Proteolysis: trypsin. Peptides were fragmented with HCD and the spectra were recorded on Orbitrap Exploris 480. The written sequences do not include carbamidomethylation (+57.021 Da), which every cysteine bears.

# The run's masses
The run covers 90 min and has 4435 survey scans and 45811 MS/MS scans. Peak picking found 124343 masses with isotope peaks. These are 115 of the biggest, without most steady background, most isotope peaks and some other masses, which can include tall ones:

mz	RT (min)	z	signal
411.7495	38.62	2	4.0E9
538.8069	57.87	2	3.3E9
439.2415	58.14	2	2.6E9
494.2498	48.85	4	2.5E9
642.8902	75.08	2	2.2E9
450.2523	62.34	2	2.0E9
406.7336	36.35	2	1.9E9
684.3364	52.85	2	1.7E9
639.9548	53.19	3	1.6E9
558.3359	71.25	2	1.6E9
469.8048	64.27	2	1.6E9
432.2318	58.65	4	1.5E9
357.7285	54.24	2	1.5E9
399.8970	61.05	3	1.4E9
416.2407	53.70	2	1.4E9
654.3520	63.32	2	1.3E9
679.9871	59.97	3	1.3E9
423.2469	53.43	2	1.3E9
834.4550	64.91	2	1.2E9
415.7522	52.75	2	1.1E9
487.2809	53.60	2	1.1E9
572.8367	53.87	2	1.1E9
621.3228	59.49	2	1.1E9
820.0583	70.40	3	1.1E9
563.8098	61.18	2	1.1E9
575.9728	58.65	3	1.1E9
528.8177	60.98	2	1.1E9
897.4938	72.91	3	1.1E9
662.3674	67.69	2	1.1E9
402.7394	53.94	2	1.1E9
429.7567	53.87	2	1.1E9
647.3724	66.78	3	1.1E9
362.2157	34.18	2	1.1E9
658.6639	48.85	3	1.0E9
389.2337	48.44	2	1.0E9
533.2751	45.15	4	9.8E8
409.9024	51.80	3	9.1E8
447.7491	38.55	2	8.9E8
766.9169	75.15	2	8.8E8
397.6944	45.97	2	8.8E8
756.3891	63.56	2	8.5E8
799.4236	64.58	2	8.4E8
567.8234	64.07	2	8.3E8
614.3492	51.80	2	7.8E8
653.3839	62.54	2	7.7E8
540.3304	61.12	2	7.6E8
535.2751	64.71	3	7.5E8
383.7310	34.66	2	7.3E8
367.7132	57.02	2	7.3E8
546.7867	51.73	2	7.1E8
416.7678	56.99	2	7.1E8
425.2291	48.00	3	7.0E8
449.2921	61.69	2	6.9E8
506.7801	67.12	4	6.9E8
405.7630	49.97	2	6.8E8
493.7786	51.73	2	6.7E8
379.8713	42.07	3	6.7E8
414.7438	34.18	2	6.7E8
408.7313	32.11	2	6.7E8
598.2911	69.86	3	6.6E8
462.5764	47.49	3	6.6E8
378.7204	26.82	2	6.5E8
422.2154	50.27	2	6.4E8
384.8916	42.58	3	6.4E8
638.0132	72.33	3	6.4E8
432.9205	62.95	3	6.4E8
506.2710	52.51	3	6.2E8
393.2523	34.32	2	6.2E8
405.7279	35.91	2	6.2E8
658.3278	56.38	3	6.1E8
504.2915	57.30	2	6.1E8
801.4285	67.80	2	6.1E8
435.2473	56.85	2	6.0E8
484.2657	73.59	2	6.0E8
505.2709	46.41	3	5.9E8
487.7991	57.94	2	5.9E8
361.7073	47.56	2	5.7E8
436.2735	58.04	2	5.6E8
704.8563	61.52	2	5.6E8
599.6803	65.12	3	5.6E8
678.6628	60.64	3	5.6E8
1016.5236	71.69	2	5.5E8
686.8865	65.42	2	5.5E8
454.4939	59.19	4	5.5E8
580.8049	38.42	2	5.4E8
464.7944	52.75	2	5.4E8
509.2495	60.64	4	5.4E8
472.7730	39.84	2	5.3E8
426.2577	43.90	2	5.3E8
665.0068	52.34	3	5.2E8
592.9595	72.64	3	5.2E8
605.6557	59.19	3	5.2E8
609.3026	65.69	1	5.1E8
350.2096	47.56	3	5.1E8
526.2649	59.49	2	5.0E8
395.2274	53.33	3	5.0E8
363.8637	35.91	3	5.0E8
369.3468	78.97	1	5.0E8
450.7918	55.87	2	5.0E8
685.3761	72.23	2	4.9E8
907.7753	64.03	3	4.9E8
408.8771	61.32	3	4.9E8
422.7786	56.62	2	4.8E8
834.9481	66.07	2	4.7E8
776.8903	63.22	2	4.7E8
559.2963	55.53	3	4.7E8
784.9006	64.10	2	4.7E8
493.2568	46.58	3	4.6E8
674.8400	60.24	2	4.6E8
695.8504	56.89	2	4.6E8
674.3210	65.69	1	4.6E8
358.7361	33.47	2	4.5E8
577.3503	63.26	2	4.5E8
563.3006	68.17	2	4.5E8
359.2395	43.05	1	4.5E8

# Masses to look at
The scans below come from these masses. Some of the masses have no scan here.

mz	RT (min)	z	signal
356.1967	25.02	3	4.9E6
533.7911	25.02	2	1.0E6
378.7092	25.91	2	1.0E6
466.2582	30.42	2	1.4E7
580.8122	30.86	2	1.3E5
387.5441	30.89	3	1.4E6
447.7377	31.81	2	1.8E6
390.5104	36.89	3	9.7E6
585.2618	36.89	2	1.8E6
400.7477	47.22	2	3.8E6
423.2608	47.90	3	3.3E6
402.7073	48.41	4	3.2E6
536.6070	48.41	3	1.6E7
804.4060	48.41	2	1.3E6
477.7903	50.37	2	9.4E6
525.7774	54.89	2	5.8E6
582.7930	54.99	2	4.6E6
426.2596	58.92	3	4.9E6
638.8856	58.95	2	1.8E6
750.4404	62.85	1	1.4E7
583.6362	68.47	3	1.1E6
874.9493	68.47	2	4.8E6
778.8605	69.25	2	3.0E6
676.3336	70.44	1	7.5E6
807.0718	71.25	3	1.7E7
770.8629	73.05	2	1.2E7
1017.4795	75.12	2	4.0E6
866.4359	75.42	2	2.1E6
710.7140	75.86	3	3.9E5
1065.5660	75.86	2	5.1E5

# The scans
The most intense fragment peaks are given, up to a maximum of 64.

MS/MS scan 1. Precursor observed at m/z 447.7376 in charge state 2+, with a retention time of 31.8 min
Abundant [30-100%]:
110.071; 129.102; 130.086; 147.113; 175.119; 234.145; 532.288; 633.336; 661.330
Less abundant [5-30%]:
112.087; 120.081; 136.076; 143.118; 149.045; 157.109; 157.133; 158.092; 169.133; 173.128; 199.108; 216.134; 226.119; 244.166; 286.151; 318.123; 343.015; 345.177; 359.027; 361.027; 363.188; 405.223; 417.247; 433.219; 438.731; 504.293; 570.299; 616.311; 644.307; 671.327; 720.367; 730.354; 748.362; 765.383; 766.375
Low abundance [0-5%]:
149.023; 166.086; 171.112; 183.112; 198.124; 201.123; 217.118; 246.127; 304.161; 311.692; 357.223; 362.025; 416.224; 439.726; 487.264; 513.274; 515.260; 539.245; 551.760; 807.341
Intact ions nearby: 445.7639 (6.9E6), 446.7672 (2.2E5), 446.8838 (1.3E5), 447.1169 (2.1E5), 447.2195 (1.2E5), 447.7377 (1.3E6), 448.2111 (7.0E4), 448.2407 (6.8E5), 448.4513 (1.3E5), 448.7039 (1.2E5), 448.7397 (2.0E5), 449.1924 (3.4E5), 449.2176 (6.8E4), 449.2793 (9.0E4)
Peaks accounted for:
y1 +K 147.113
y2 +S 234.145
y3 +E 363.188
b2 +RE 286.151
b3 +F 433.219
b4 +V 532.288
b5 +E 661.330
b6 +S 748.362
y1-18 129.102
y1-17 130.086
y2-18 216.134
y2-17 217.118
y3-18 345.177
b4-17 515.260
b5-17 644.307
b6-18 730.354
a3 405.223
a4 504.293
a5 633.336
a6 720.367
precursor-18^2 438.731
imm(R-17) 112.087
imm(F) 120.081
Possible identities:
1) REFVESK (0.98)

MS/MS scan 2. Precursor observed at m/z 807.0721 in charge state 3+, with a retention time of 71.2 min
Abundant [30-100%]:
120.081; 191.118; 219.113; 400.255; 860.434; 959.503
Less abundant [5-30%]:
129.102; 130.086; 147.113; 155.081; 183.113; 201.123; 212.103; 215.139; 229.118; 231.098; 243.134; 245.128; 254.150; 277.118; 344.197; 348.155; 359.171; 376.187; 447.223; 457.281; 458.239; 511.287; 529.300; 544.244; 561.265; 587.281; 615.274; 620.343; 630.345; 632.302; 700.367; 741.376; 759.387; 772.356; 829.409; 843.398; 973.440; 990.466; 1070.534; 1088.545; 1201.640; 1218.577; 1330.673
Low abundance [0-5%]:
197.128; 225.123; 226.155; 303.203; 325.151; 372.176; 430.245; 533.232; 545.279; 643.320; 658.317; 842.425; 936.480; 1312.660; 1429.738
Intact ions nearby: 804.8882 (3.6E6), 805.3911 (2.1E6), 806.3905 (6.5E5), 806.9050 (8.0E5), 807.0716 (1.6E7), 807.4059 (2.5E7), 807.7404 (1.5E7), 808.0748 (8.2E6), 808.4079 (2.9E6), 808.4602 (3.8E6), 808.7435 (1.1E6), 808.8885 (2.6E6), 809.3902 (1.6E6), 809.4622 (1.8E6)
Peaks accounted for:
y1 +K 147.113
y3 +GV 303.203
y4 +P 400.255
y5 +E 529.300
y6 +T 630.345
y7 +E 759.387
y8 +T 860.434
y9 +V 959.503
y10 +E 1088.545
y11 +L 1201.640
y12 +E 1330.673
y13 +V 1429.738
b2 +AF 219.113
b3 +E 348.155
b4 +V 447.223
b5 +N 561.265
b6 +A 632.302
b8 +PN 843.398
b9 +F 990.466
b11 +VE 1218.577
y1-18 129.102
y1-17 130.086
y5-18 511.287
y7-18 741.376
y8-18 842.425
y10-18 1070.534
y12-18 1312.660
b5-17 544.244
b6-17 615.274
b9-17 973.440
a2 191.118
internal PG 155.081
internal VT-18 183.113
internal VT 201.123
internal PN 212.103
internal EL-28 215.139
internal EL-18 225.123
internal EV 229.118
internal TE 231.098
internal EL 243.134
internal PGV 254.150
internal FE 277.118
internal PNF 359.171
internal ELE 372.176
internal FEV 376.187
internal PNFV 458.239
internal PNFVE 587.281
internal PNFVEL 700.367
imm(F) 120.081
Possible identities:
1) AFEVNAPNFVELEVTETEPGVK (0.99)

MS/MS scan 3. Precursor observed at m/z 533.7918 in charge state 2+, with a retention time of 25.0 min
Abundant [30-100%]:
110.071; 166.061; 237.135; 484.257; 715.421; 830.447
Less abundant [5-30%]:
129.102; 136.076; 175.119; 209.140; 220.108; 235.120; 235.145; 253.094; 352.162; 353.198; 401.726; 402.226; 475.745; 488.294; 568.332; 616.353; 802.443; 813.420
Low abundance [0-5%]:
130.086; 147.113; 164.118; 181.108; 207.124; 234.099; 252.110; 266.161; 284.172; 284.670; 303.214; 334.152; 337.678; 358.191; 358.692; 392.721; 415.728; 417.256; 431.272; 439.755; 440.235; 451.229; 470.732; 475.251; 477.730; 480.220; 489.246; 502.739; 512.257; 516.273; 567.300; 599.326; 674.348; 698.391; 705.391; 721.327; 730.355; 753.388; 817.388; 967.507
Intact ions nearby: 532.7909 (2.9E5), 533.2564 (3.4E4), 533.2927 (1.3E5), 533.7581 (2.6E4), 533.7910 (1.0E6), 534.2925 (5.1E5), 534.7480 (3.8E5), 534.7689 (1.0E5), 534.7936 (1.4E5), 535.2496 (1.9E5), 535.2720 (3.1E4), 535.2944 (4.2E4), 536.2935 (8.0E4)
Peaks accounted for:
y1 +R 175.119
y2 +K 303.214
y3 +N 417.256
y4 +A 488.294
y5 +Q 616.353
y6 +V 715.421
y7 +D 830.447
y7^2 415.728
y8 +H 967.507
y8^2 484.257
b2 +VH 237.135
b3 +D 352.162
b4 +V 451.229
y5-17 599.326
y6-17 698.391
y7-17 813.420
y8-18^2 475.251
y8-17^2 475.745
b3-18 334.152
a2 209.140
internal HD 253.094
internal HDVQ 480.220
imm(H) 110.071
Possible identities:
1) VHDVQANKR (0.99)

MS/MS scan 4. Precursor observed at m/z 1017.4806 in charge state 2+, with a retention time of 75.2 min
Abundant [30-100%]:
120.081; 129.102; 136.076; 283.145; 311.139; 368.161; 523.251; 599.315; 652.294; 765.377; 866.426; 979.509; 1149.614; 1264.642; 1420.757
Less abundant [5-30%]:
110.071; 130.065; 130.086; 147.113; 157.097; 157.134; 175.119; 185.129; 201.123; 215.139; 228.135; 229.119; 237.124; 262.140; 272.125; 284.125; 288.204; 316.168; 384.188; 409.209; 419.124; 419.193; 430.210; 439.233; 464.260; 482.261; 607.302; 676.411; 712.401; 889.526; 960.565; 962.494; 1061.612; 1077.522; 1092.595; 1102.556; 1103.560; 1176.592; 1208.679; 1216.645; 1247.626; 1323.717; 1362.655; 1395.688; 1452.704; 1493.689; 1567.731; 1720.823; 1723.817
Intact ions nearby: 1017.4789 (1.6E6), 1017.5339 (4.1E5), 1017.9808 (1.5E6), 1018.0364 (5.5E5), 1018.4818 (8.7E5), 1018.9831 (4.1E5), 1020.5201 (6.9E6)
Peaks accounted for:
y1 +K 147.113
y2 +D 262.140
y3 +F 409.209
y4 +N 523.251
y5 +E 652.294
y6 +L 765.377
y7 +T 866.426
y8 +L 979.509
y9 +I 1092.595
y10 +G 1149.614
y11 +D 1264.642
y12 +M 1395.688
y13 +G 1452.704
y14 +D 1567.731
y16 +GV 1723.817
b2 +YF 311.139
b3 +G 368.161
y1-18 129.102
y1-17 130.086
y11-17 1247.626
b14-18 1493.689
a2 283.145
internal GV 157.097
internal LT 215.139
internal GVD 272.125
internal DGMD 419.124
internal FGVD 419.193
imm(F) 120.081
imm(Y) 136.076
Possible identities:
1) YFGVDGMDGILTLENFDK (0.99)

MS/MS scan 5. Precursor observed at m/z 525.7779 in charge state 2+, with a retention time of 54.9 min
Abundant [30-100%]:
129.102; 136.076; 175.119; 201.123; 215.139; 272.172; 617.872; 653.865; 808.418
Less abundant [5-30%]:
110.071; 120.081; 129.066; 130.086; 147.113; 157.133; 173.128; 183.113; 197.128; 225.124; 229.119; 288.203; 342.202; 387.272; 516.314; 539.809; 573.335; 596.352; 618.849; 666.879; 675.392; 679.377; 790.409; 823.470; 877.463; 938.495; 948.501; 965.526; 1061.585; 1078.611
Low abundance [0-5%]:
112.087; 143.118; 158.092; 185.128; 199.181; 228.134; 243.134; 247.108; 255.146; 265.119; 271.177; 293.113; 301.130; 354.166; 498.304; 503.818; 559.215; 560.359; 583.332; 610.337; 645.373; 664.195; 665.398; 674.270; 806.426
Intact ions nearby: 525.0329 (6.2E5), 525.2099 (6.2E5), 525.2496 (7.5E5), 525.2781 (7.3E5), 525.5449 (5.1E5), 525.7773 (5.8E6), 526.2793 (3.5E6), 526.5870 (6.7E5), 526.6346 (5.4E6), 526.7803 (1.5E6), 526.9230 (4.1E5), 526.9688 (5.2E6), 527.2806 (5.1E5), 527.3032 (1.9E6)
Peaks accounted for:
y1 +R 175.119
y2 +L 288.203
y3 +V 387.272
y4 +E 516.314
y5 +Y 679.377
y6 +E 808.418
b2 +EI 243.134
y1-17 158.092
y2-17 271.177
y4-18 498.304
y6-18 790.409
b2-18 225.124
b3-18 354.166
a2 215.139
internal EVL 342.202
imm(R-17) 112.087
imm(Y) 136.076
Possible identities:
1) EIEYEVLR (0.99)

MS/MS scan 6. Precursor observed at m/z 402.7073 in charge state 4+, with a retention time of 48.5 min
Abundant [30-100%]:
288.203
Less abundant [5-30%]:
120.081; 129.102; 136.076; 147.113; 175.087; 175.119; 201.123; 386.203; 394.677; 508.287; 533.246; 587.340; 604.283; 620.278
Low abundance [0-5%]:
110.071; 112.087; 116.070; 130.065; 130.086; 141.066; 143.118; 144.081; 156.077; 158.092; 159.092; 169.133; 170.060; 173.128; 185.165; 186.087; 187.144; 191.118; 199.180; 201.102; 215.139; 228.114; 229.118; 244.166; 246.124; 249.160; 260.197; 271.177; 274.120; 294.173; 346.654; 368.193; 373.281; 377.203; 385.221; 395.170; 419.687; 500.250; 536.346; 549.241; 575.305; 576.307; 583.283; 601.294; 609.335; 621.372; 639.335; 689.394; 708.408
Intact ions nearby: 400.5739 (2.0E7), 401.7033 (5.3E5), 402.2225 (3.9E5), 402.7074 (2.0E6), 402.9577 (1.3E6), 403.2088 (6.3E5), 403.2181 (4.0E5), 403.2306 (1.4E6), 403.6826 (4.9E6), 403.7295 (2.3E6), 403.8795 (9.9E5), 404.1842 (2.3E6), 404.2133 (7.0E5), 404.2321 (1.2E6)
Peaks accounted for:
y1 +K 147.113
y2 +L 260.197
y3 +I 373.281
y3^2 187.144
y4 +Y 536.346
b7^2 419.687
y1-18 129.102
y1-17 130.086
b6-17^2 346.654
imm(H) 110.071
imm(Y) 136.076
Possible identities:
1) KHEGEQEAYYILK (0.70)
2) another sequence or form (0.30)

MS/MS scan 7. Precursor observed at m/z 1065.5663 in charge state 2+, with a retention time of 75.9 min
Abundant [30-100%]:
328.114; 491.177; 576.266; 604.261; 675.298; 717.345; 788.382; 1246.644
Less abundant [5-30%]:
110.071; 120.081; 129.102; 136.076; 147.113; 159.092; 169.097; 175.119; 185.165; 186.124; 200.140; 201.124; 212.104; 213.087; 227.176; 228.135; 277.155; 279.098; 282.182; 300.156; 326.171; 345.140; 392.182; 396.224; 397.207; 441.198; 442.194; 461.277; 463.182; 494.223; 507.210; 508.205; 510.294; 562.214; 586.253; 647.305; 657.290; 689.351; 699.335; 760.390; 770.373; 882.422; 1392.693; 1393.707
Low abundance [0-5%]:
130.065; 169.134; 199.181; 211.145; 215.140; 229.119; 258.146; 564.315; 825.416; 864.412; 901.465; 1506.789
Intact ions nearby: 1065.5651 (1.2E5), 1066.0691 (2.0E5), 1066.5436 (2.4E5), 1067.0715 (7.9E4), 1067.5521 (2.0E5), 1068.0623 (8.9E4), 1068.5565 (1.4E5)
Peaks accounted for:
y1 +K 147.113
y5 564.315
y11 1246.644
y12 +F 1393.707
y13 +L 1506.789
b3 +GGL 228.135
b5 +PA 396.224
y1-18 129.102
y2-17 258.146
a3 200.140
imm(F) 120.081
Possible identities:
1) GGLPALDLFPTQDLQAAFQK (0.80)
2) another sequence or form (0.20)

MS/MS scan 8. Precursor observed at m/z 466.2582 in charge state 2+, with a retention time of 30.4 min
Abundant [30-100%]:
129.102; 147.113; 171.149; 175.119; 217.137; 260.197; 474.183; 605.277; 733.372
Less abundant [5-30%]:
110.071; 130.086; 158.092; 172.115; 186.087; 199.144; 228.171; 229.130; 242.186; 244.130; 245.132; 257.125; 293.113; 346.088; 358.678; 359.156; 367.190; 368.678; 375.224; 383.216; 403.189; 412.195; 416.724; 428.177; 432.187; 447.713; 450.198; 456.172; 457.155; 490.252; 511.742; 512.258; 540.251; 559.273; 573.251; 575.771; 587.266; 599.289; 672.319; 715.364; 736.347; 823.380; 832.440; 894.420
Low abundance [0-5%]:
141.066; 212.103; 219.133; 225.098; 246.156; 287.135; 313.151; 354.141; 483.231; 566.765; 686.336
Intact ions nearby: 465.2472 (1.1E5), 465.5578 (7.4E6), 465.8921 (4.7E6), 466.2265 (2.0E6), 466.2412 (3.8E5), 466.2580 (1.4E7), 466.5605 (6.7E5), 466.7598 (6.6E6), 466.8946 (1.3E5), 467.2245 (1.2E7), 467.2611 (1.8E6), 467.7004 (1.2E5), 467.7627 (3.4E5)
Peaks accounted for:
y1 +K 147.113
y2 +I 260.197
y3 +D 375.224
y4 +D 490.252
y5 +D 605.277
y6 +K 733.372
y6^2 367.190
y7 +V 832.440
y7^2 416.724
b2 +VV 199.144
b6 672.319
y1-18 129.102
y1-17 130.086
y2-18 242.186
y5-18 587.266
y6-18 715.364
y6-17^2 358.678
a2 171.149
internal VK 228.171
internal KD 244.130
internal DDD 346.088
internal KDD 359.156
internal KDDD 474.183
Possible identities:
1) VVKDDDIK (0.99)

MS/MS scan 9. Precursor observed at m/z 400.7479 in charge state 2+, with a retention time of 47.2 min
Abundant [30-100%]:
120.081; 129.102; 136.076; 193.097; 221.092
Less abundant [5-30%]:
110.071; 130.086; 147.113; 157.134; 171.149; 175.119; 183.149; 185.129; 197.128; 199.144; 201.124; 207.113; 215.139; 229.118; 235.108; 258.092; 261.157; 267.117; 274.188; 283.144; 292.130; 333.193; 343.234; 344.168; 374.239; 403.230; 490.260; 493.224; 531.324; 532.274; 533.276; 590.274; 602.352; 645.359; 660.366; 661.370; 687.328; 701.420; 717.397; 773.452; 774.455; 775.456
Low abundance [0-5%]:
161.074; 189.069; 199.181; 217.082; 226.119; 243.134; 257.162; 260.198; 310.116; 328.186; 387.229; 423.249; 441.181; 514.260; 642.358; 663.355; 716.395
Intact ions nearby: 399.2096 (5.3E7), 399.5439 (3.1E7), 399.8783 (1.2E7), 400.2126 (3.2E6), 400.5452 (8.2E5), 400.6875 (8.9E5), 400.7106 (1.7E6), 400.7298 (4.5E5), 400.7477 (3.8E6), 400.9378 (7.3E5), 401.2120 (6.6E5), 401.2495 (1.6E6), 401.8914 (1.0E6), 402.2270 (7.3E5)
Peaks accounted for:
y1 +K 147.113
y2 +N 261.157
y3 +I 374.239
y5 +DI 602.352
y6 +V 701.420
b2 +VV 199.144
y1-18 129.102
y1-17 130.086
a2 171.149
Possible identities:
1) VVDIINK (0.90)

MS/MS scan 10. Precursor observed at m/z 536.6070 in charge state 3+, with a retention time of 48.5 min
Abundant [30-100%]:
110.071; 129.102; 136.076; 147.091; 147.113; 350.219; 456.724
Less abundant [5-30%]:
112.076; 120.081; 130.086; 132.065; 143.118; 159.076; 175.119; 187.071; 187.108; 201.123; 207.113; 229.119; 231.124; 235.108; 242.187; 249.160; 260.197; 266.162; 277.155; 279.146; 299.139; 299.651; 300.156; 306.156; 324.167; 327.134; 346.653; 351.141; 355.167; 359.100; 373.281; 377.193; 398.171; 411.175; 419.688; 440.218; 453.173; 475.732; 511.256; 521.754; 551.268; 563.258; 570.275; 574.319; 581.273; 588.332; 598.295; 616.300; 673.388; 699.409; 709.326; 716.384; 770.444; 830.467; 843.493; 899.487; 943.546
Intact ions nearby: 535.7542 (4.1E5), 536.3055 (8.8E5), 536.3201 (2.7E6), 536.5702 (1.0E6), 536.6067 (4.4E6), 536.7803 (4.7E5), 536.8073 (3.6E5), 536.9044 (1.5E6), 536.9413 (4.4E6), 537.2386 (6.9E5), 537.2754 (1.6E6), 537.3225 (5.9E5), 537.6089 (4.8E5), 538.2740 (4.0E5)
Peaks accounted for:
y1 +K 147.113
y2 +L 260.197
y3 +I 373.281
y5 +YY 699.409
y6 +A 770.444
y7 +E 899.487
b2 +KH 266.162
b5 +EGE 581.273
b6 +Q 709.326
b6^2 355.167
b7^2 +E 419.688
y1-18 129.102
y1-17 130.086
y2-18 242.187
b3-18 377.193
b5-18 563.258
b6-17^2 346.653
b7-17^2 411.175
internal AYY 398.171
internal YYI 440.218
internal HEGE 453.173
internal AYYI 511.256
imm(H) 110.071
imm(Y) 136.076
Possible identities:
1) KHEGEQEAYYILK (0.99)

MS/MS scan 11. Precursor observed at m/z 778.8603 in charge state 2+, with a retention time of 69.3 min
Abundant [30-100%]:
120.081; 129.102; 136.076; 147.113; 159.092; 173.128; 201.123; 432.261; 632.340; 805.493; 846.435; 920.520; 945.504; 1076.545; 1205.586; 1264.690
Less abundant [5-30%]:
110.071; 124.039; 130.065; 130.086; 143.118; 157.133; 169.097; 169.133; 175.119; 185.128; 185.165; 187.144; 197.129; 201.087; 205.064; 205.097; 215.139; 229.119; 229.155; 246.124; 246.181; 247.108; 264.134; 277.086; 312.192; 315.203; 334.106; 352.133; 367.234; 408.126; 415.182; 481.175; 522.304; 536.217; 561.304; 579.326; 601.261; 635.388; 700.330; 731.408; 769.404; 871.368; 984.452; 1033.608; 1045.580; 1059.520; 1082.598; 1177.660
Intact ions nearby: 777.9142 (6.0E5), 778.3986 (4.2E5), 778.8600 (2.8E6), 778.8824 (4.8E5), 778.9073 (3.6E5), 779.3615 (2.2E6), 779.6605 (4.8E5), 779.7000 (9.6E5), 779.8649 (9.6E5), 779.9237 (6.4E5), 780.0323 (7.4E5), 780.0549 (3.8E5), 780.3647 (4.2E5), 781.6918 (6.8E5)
Peaks accounted for:
y1 +K 147.113
y2 +V 246.181
y3 +W 432.261
y4 +E 561.304
y5 +A 632.340
y6 +V 731.408
y7 +D 846.435
y8 +V 945.504
y9 +M 1076.545
y10 +E 1205.586
b2 +FG 205.097
b3 +M[Oxidation] 352.133
b4 +E 481.175
y1-18 129.102
y1-17 130.086
y2-17 229.155
y9-17 1059.520
internal AE 201.087
internal GM[Oxidation] 205.064
internal M[Oxidation]E 277.086
internal GM[Oxidation]E 334.106
internal M[Oxidation]EM 408.126
internal DVAE 415.182
imm(F) 120.081
imm(W) 159.092
Possible identities:
1) FGM[Oxidation]EMVDVAEWVK (0.99)
Probable co-eluting peptide: QYSGSIDGLIALYR [z=2] - y1 175.119, y4 522.304, y5 635.388, y7 805.493, y8 920.520, y9 1033.608, y11 1177.660, y12 1264.690

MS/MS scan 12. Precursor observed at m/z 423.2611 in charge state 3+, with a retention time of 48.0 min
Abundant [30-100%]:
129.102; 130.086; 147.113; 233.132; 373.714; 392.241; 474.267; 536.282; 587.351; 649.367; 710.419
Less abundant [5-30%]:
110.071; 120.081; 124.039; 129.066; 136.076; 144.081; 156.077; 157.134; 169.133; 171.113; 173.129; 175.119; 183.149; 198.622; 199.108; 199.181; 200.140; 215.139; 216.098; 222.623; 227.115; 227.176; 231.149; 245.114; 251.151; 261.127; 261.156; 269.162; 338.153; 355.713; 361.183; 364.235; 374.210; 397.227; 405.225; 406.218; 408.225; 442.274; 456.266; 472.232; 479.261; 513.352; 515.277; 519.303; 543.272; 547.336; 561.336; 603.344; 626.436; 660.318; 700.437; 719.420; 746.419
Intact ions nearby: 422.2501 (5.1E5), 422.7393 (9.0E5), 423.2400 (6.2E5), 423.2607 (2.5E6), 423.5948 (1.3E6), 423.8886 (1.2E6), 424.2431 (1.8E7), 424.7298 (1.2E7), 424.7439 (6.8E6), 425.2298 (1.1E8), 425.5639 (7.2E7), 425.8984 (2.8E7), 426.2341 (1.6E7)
Peaks accounted for:
y1 +K 147.113
y4 +RPL 513.352
y5 +I 626.436
b4 472.232
b5 +A 543.272
b8^2 +VIR 456.266
b10^2 +PL 561.336
y1-18 129.102
y1-17 130.086
b2-17 227.115
a5 515.277
Possible identities:
1) SRPMAVIRPLK (0.90)

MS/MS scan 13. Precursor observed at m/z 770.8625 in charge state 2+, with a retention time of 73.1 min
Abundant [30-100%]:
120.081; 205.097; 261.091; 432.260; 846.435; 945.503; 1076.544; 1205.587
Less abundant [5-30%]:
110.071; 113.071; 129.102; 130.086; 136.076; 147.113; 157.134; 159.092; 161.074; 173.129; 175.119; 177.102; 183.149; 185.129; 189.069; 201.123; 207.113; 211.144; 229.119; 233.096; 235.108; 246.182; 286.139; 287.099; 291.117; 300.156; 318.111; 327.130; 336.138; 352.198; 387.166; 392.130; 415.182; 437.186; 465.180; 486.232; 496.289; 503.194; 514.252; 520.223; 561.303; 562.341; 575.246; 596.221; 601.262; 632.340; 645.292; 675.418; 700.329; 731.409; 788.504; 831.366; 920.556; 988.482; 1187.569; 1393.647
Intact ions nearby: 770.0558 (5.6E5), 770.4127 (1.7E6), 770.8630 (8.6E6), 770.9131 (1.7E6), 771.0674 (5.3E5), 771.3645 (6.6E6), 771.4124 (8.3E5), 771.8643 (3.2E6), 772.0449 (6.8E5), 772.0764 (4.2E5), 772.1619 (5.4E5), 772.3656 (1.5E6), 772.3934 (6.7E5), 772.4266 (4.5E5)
Relative to scan 11, this peptide measures about 16.00 Da lighter. The peaks in common include scan 11's y3, y4, y5, y6, y7, y8, y9 and y10. Shifted by that mass: that scan's b3 to 336.138, b4 to 465.180.
Peaks accounted for:
y1 +K 147.113
y2 +V 246.182
y3 +W 432.260
y4 +E 561.303
y5 +A 632.340
y6 +V 731.409
y7 +D 846.435
y8 +V 945.503
y9 +M 1076.544
y10 +E 1205.587
y12 +GM 1393.647
b2 +FG 205.097
b3 +M 336.138
b4 +E 465.180
b5 +M 596.221
y1-18 129.102
y1-17 130.086
y10-18 1187.569
a2 177.102
a4 437.186
internal GM-28 161.074
internal GM 189.069
internal ME-28 233.096
internal ME 261.091
internal DVA 286.139
internal VAE 300.156
internal GME 318.111
internal AEW 387.166
internal MEM 392.130
internal DVAE 415.182
internal VAEW 486.232
imm(F) 120.081
imm(W) 159.092
Possible identities:
1) FGMEMVDVAEWVK (0.99)

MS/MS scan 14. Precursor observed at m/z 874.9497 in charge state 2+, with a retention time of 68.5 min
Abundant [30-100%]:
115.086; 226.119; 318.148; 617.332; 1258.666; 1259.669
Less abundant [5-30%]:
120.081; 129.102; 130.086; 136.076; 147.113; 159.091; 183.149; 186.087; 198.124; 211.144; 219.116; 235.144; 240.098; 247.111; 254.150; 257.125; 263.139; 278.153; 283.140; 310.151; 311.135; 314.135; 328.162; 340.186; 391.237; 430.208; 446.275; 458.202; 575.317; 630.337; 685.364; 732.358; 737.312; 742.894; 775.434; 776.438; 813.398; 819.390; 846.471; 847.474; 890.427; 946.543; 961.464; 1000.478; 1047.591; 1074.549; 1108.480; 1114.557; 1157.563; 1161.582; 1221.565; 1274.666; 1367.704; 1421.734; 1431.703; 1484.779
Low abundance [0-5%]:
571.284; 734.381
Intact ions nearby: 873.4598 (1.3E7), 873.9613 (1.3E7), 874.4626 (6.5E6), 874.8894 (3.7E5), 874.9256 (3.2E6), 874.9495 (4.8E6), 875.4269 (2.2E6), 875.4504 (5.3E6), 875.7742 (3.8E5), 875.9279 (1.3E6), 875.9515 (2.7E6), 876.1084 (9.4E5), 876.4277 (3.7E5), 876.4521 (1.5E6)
Peaks accounted for:
y1 +K 147.113
y2 +M 278.153
y3 +L 391.237
y5 +PE 617.332
y6 +D 732.358
y7 +S 819.390
y8 +A 890.427
y9 +A 961.464
y10 +I 1074.549
y11 +S 1161.582
y12 +L 1274.666
y13 +F 1421.734
b2 +QG 186.087
b3 +A 257.125
b4 +A 328.162
y1-18 129.102
y1-17 130.086
b3-17 240.098
b4-18 310.151
b4-17 311.135
b5-17 458.202
b6-17 571.284
b12-18 1114.557
internal PEL 340.186
imm(F) 120.081
Possible identities:
1) QGAAFLSIAASDPELMK (0.99)
Probable co-eluting peptide: M[Oxidation]VAPIIEELADEM[Oxidation]AGK [z=2] - b2 247.111, b3 318.148, y7 737.312, y10 1108.480, y11 1221.565, y13 1431.703

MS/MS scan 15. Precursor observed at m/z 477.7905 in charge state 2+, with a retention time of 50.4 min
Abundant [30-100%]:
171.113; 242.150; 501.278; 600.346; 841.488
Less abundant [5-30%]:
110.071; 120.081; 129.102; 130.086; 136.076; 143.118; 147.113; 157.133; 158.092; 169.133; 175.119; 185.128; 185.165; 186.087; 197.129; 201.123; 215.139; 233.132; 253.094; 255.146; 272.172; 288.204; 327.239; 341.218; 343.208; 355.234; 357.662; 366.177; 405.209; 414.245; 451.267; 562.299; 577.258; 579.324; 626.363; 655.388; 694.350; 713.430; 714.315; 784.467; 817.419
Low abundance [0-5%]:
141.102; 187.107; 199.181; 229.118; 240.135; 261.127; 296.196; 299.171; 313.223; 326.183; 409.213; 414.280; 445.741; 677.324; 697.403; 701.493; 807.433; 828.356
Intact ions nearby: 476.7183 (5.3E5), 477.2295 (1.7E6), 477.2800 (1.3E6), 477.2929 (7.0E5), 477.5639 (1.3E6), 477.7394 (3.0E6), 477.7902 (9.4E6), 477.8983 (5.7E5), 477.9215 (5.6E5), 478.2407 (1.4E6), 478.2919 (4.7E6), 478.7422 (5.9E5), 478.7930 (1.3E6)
Peaks accounted for:
y1 +R 175.119
y2 +P 272.172
y3 +A 343.208
y4 +A 414.245
y5 +S 501.278
y6 +V 600.346
y7 +L 713.430
y8 +A 784.467
y9 +G 841.488
b2 +LG 171.113
b3 +A 242.150
b4 +L 355.234
y1-17 158.092
y2-17 255.146
y3-17 326.183
a2 143.118
a4 327.239
internal AL-28 157.133
internal AL 185.128
internal VS 187.107
internal AAP 240.135
internal GALV 341.218
Possible identities:
1) LGALVSAAPR (0.99)
Probable co-eluting peptide: M[Oxidation]LDQYLR [z=2] - b2 261.127, y2 288.204, y3 451.267, y4 579.324, y5 694.350, y6 807.433

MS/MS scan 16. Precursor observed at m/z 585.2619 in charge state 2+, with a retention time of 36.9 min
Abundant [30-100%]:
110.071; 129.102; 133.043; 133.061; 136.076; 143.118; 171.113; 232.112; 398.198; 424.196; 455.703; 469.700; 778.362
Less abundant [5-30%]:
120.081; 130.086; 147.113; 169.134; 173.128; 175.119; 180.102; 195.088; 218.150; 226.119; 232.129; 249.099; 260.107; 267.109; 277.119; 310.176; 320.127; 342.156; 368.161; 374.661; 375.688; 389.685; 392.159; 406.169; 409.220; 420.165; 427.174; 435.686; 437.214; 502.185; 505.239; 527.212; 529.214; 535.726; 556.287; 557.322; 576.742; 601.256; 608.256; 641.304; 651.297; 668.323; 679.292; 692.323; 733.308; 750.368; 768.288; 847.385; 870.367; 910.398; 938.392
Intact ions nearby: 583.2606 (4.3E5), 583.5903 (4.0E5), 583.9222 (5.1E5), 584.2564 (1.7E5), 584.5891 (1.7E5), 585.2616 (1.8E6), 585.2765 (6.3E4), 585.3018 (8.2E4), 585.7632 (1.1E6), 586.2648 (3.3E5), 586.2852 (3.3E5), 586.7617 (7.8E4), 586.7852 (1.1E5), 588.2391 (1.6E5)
Peaks accounted for:
y1 +N 133.061
y2 +V 232.129
y3 +C 392.159
y4 +H 529.214
y6 +FG 733.308
y7 +H 870.367
y7^2 435.686
y9^2 +AE 535.726
b2 +VA 171.113
b4 +EH 437.214
b6 +FG 641.304
b7 +H 778.362
b7^2 389.685
b8 +C 938.392
b8^2 469.700
y7-17^2 427.174
y9-17^2 527.212
a2 143.118
a4 409.220
a7 750.368
a8 910.398
precursor-17^2 576.742
internal HFG 342.156
internal FGHC 502.185
imm(H) 110.071
imm(F) 120.081
imm(C(cam)) 133.043
Possible identities:
1) VAEHFGHCVN (0.99)

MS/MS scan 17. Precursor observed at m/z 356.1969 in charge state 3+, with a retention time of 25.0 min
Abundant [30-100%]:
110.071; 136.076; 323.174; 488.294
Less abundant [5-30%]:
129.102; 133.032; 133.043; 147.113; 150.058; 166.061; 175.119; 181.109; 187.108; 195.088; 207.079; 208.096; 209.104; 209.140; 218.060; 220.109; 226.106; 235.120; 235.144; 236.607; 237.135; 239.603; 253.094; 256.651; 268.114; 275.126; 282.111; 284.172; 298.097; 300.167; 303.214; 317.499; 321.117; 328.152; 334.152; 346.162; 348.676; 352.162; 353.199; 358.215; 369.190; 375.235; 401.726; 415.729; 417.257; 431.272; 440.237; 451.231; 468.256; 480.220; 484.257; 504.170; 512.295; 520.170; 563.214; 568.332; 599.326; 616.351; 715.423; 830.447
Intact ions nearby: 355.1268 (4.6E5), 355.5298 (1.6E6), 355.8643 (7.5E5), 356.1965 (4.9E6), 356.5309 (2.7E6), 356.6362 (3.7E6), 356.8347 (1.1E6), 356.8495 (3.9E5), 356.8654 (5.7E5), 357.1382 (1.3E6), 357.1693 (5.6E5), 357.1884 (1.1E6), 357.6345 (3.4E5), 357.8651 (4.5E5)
Same neutral mass as scan 3, at another charge and at about the same time. Recurring here: that scan's y2, y3, y4, y5, y6, y7, y7^2 and y8^2.
Peaks accounted for:
y1 +R 175.119
y2 +K 303.214
y3 +N 417.257
y4 +A 488.294
y5 +Q 616.351
y6 +V 715.423
y6^2 358.215
y7 +D 830.447
y7^2 415.729
y8^2 +H 484.257
y8^3 323.174
b2 +VH 237.135
b3 +D 352.162
b4 +V 451.231
y5-17 599.326
y5-17^2 300.167
b3-18 334.152
a2 209.140
internal HDVQ 480.220
imm(H) 110.071
Possible identities:
1) VHDVQANKR (0.99)

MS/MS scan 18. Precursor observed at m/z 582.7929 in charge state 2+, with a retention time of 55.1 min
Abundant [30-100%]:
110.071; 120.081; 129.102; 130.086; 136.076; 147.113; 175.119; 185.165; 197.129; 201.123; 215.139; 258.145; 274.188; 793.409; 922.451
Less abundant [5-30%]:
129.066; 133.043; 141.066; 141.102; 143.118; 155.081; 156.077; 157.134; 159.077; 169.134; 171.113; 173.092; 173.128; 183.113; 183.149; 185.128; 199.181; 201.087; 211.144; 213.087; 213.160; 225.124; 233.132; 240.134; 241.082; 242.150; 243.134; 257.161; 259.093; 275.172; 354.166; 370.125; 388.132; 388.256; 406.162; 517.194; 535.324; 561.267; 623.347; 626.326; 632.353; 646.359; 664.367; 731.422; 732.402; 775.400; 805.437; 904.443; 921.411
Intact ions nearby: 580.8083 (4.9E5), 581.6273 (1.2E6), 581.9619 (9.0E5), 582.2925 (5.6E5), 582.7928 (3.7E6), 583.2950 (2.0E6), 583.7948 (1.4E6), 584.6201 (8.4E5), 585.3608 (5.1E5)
Peaks accounted for:
y1 +K 147.113
y2 +Q 275.172
y3 +L 388.256
y4 +F 535.324
y5 +E 664.367
y6 +E 793.409
y7 +E 922.451
b2 +EL 243.134
y1-18 129.102
y1-17 130.086
y2-18 257.161
y2-17 258.145
y5-18 646.359
y6-18 775.400
y7-18 904.443
b2-18 225.124
b3-18 354.166
a2 215.139
internal EEF 406.162
imm(F) 120.081
Possible identities:
1) ELEEEFLQK (0.99)

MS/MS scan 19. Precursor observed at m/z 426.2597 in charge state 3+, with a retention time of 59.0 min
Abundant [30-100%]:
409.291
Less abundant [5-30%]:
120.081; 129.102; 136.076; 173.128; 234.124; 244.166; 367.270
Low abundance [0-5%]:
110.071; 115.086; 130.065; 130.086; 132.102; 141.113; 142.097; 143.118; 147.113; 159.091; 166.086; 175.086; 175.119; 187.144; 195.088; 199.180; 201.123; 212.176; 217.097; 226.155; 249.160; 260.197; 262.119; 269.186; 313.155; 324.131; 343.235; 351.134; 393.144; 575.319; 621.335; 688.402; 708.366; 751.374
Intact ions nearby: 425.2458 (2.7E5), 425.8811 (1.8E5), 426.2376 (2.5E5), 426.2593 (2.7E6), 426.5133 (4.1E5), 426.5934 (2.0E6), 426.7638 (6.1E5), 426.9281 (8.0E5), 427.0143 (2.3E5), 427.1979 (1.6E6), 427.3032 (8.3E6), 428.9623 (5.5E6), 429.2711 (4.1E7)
Peaks accounted for:
y1 +K 147.113
y2 +P 244.166
y3 +V 343.235
b2 +SI 201.123
b7 708.366
y1-18 129.102
y1-17 130.086
y2-18 226.155
a2 173.128
imm(H) 110.071
Possible identities:
1) SIGHELAIIVPK (0.90)

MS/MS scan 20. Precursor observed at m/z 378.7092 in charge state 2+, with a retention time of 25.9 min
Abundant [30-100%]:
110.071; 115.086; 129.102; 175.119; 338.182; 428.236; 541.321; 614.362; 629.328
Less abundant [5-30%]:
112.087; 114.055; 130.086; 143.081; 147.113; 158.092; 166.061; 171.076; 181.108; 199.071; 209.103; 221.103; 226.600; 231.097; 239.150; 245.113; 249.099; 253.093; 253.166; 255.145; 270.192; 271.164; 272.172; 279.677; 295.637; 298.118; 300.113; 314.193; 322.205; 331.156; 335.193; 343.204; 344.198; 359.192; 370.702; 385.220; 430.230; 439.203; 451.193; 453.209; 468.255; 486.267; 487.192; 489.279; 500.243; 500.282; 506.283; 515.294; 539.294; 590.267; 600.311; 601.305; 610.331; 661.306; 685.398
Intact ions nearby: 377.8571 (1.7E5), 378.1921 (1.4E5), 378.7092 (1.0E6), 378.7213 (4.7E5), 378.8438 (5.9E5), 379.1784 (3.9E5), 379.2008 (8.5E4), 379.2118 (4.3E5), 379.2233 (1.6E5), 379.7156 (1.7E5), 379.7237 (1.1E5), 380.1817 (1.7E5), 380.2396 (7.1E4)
Peaks accounted for: nothing assigned
Possible identities: no peptide assigned

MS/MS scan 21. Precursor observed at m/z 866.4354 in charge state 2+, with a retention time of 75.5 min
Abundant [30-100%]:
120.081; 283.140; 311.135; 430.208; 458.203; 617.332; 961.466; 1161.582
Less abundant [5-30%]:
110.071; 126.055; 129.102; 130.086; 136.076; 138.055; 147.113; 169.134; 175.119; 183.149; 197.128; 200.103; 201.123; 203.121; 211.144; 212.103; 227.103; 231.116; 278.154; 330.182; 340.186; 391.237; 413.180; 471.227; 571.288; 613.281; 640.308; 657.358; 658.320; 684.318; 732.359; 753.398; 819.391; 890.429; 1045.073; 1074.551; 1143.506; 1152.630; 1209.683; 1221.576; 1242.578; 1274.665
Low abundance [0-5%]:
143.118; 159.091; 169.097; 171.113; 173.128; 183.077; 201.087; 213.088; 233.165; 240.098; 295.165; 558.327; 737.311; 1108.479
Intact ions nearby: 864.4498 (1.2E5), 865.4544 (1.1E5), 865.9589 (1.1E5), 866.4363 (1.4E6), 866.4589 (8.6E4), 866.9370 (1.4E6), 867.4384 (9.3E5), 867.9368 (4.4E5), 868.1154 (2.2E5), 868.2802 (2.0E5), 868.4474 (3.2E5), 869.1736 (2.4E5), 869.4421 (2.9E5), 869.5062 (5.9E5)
Against scan 14, the neutral mass is about 17.03 Da lighter. Shared peaks include scan 14's y5, y6, y7, y8, y9, y10, y11 and y12. Shifted by that mass: that scan's b3 to 240.098, b4 to 311.135.
Peaks accounted for:
y1 +K 147.113
y2 +M 278.154
y3 +L 391.237
y5 +PE 617.332
y6 +D 732.359
y7 +S 819.391
y8 +A 890.429
y9 +A 961.466
y10 +I 1074.551
y11 +S 1161.582
y12 +L 1274.665
b3 +[Gln->pyro-Glu]-QGA 240.098
b4 +A 311.135
b5 +F 458.203
b6 +L 571.288
b7 +S 658.320
y1-18 129.102
y1-17 130.086
b7-18 640.308
b8-18 753.398
a3 212.103
a4 283.140
a5 430.208
internal LS-28 173.128
internal GAA 200.103
internal LS 201.123
internal DP 213.088
internal PE 227.103
internal PEL 340.186
internal PELM 471.227
imm(F) 120.081
Possible identities:
1) [Gln->pyro-Glu]-QGAAFLSIAASDPELMK (0.99)

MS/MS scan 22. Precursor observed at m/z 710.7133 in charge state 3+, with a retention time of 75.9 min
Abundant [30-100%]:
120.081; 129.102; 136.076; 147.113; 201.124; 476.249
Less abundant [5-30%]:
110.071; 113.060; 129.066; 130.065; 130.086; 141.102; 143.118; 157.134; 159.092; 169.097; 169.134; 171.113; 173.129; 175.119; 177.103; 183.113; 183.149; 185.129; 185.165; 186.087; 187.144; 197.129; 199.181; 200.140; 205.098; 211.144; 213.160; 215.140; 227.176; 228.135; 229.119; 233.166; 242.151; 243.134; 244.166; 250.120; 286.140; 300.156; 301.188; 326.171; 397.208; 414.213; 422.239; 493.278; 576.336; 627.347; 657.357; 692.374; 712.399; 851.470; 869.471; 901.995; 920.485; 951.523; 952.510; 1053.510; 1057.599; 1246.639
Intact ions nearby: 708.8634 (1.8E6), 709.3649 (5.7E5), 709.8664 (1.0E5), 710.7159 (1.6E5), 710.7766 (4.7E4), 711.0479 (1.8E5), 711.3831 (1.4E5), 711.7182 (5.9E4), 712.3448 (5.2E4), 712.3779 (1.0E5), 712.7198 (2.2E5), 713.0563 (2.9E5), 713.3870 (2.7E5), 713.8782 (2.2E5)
Peaks accounted for:
y1 +K 147.113
y3 +FQ 422.239
y4 +A 493.278
y6 +QA 692.374
y8 +DL 920.485
y11 +PTQ 1246.639
b3 +GGL 228.135
y1-18 129.102
y1-17 130.086
y4-17 476.249
a3 200.140
internal ALD 300.156
internal PALD 397.208
internal PALDLF 657.357
imm(F) 120.081
Possible identities:
1) GGLPALDLFPTQDLQAAFQK (0.90)

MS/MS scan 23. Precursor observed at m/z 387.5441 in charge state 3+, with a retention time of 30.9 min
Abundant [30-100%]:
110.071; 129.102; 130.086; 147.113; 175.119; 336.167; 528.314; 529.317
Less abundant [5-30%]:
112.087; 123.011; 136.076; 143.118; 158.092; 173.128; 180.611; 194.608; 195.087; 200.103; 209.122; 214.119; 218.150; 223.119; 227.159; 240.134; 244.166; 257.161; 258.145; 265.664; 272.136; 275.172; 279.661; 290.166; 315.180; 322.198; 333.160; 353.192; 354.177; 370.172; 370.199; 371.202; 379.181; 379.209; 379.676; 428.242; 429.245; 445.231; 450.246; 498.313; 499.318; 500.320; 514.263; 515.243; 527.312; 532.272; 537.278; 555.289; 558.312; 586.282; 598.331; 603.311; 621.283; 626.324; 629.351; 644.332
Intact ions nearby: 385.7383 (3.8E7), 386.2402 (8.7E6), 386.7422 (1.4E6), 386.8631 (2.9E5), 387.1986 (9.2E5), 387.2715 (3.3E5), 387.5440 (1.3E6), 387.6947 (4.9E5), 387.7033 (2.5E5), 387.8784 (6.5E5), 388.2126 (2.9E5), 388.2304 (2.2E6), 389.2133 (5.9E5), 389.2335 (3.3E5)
Peaks accounted for:
y1 +K 147.113
y2 +Q 275.172
y4 +QE 532.272
y5 +A 603.311
b3^2 +HIH 194.608
b4 +G 445.231
b4^2 223.119
b5 +L 558.312
b5^2 279.661
b6 +A 629.351
b6^2 315.180
b7^2 +Q 379.209
y1-18 129.102
y1-17 130.086
y2-18 257.161
y2-17 258.145
y4-18 514.263
y4-17 515.243
y5-17 586.282
b3-18 370.199
imm(H) 110.071
Possible identities:
1) HIHGLAQEQK (0.99)

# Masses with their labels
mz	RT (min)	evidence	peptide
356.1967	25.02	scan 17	VHDVQANKR
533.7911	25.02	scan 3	VHDVQANKR
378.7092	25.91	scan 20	unassigned
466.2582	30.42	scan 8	VVKDDDIK
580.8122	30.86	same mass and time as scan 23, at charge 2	HIHGLAQEQK
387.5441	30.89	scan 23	HIHGLAQEQK
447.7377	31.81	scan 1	REFVESK
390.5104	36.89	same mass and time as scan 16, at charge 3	VAEHFGHCVN
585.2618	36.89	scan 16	VAEHFGHCVN
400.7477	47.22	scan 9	VVDIINK
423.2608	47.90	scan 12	SRPMAVIRPLK
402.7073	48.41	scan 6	KHEGEQEAYYILK (uncertain)
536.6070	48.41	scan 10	KHEGEQEAYYILK
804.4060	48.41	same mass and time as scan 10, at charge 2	KHEGEQEAYYILK
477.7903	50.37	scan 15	LGALVSAAPR
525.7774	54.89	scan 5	EIEYEVLR
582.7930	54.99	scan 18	ELEEEFLQK
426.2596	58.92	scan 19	SIGHELAIIVPK
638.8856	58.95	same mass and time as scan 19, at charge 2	SIGHELAIIVPK
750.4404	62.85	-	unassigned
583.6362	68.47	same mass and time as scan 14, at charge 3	QGAAFLSIAASDPELMK
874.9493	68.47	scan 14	QGAAFLSIAASDPELMK
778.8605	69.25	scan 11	FGM[Oxidation]EMVDVAEWVK
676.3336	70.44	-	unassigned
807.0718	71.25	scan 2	AFEVNAPNFVELEVTETEPGVK
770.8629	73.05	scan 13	FGMEMVDVAEWVK
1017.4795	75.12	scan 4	YFGVDGMDGILTLENFDK
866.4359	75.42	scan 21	[Gln->pyro-Glu]-QGAAFLSIAASDPELMK
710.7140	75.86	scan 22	GGLPALDLFPTQDLQAAFQK
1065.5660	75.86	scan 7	GGLPALDLFPTQDLQAAFQK (uncertain)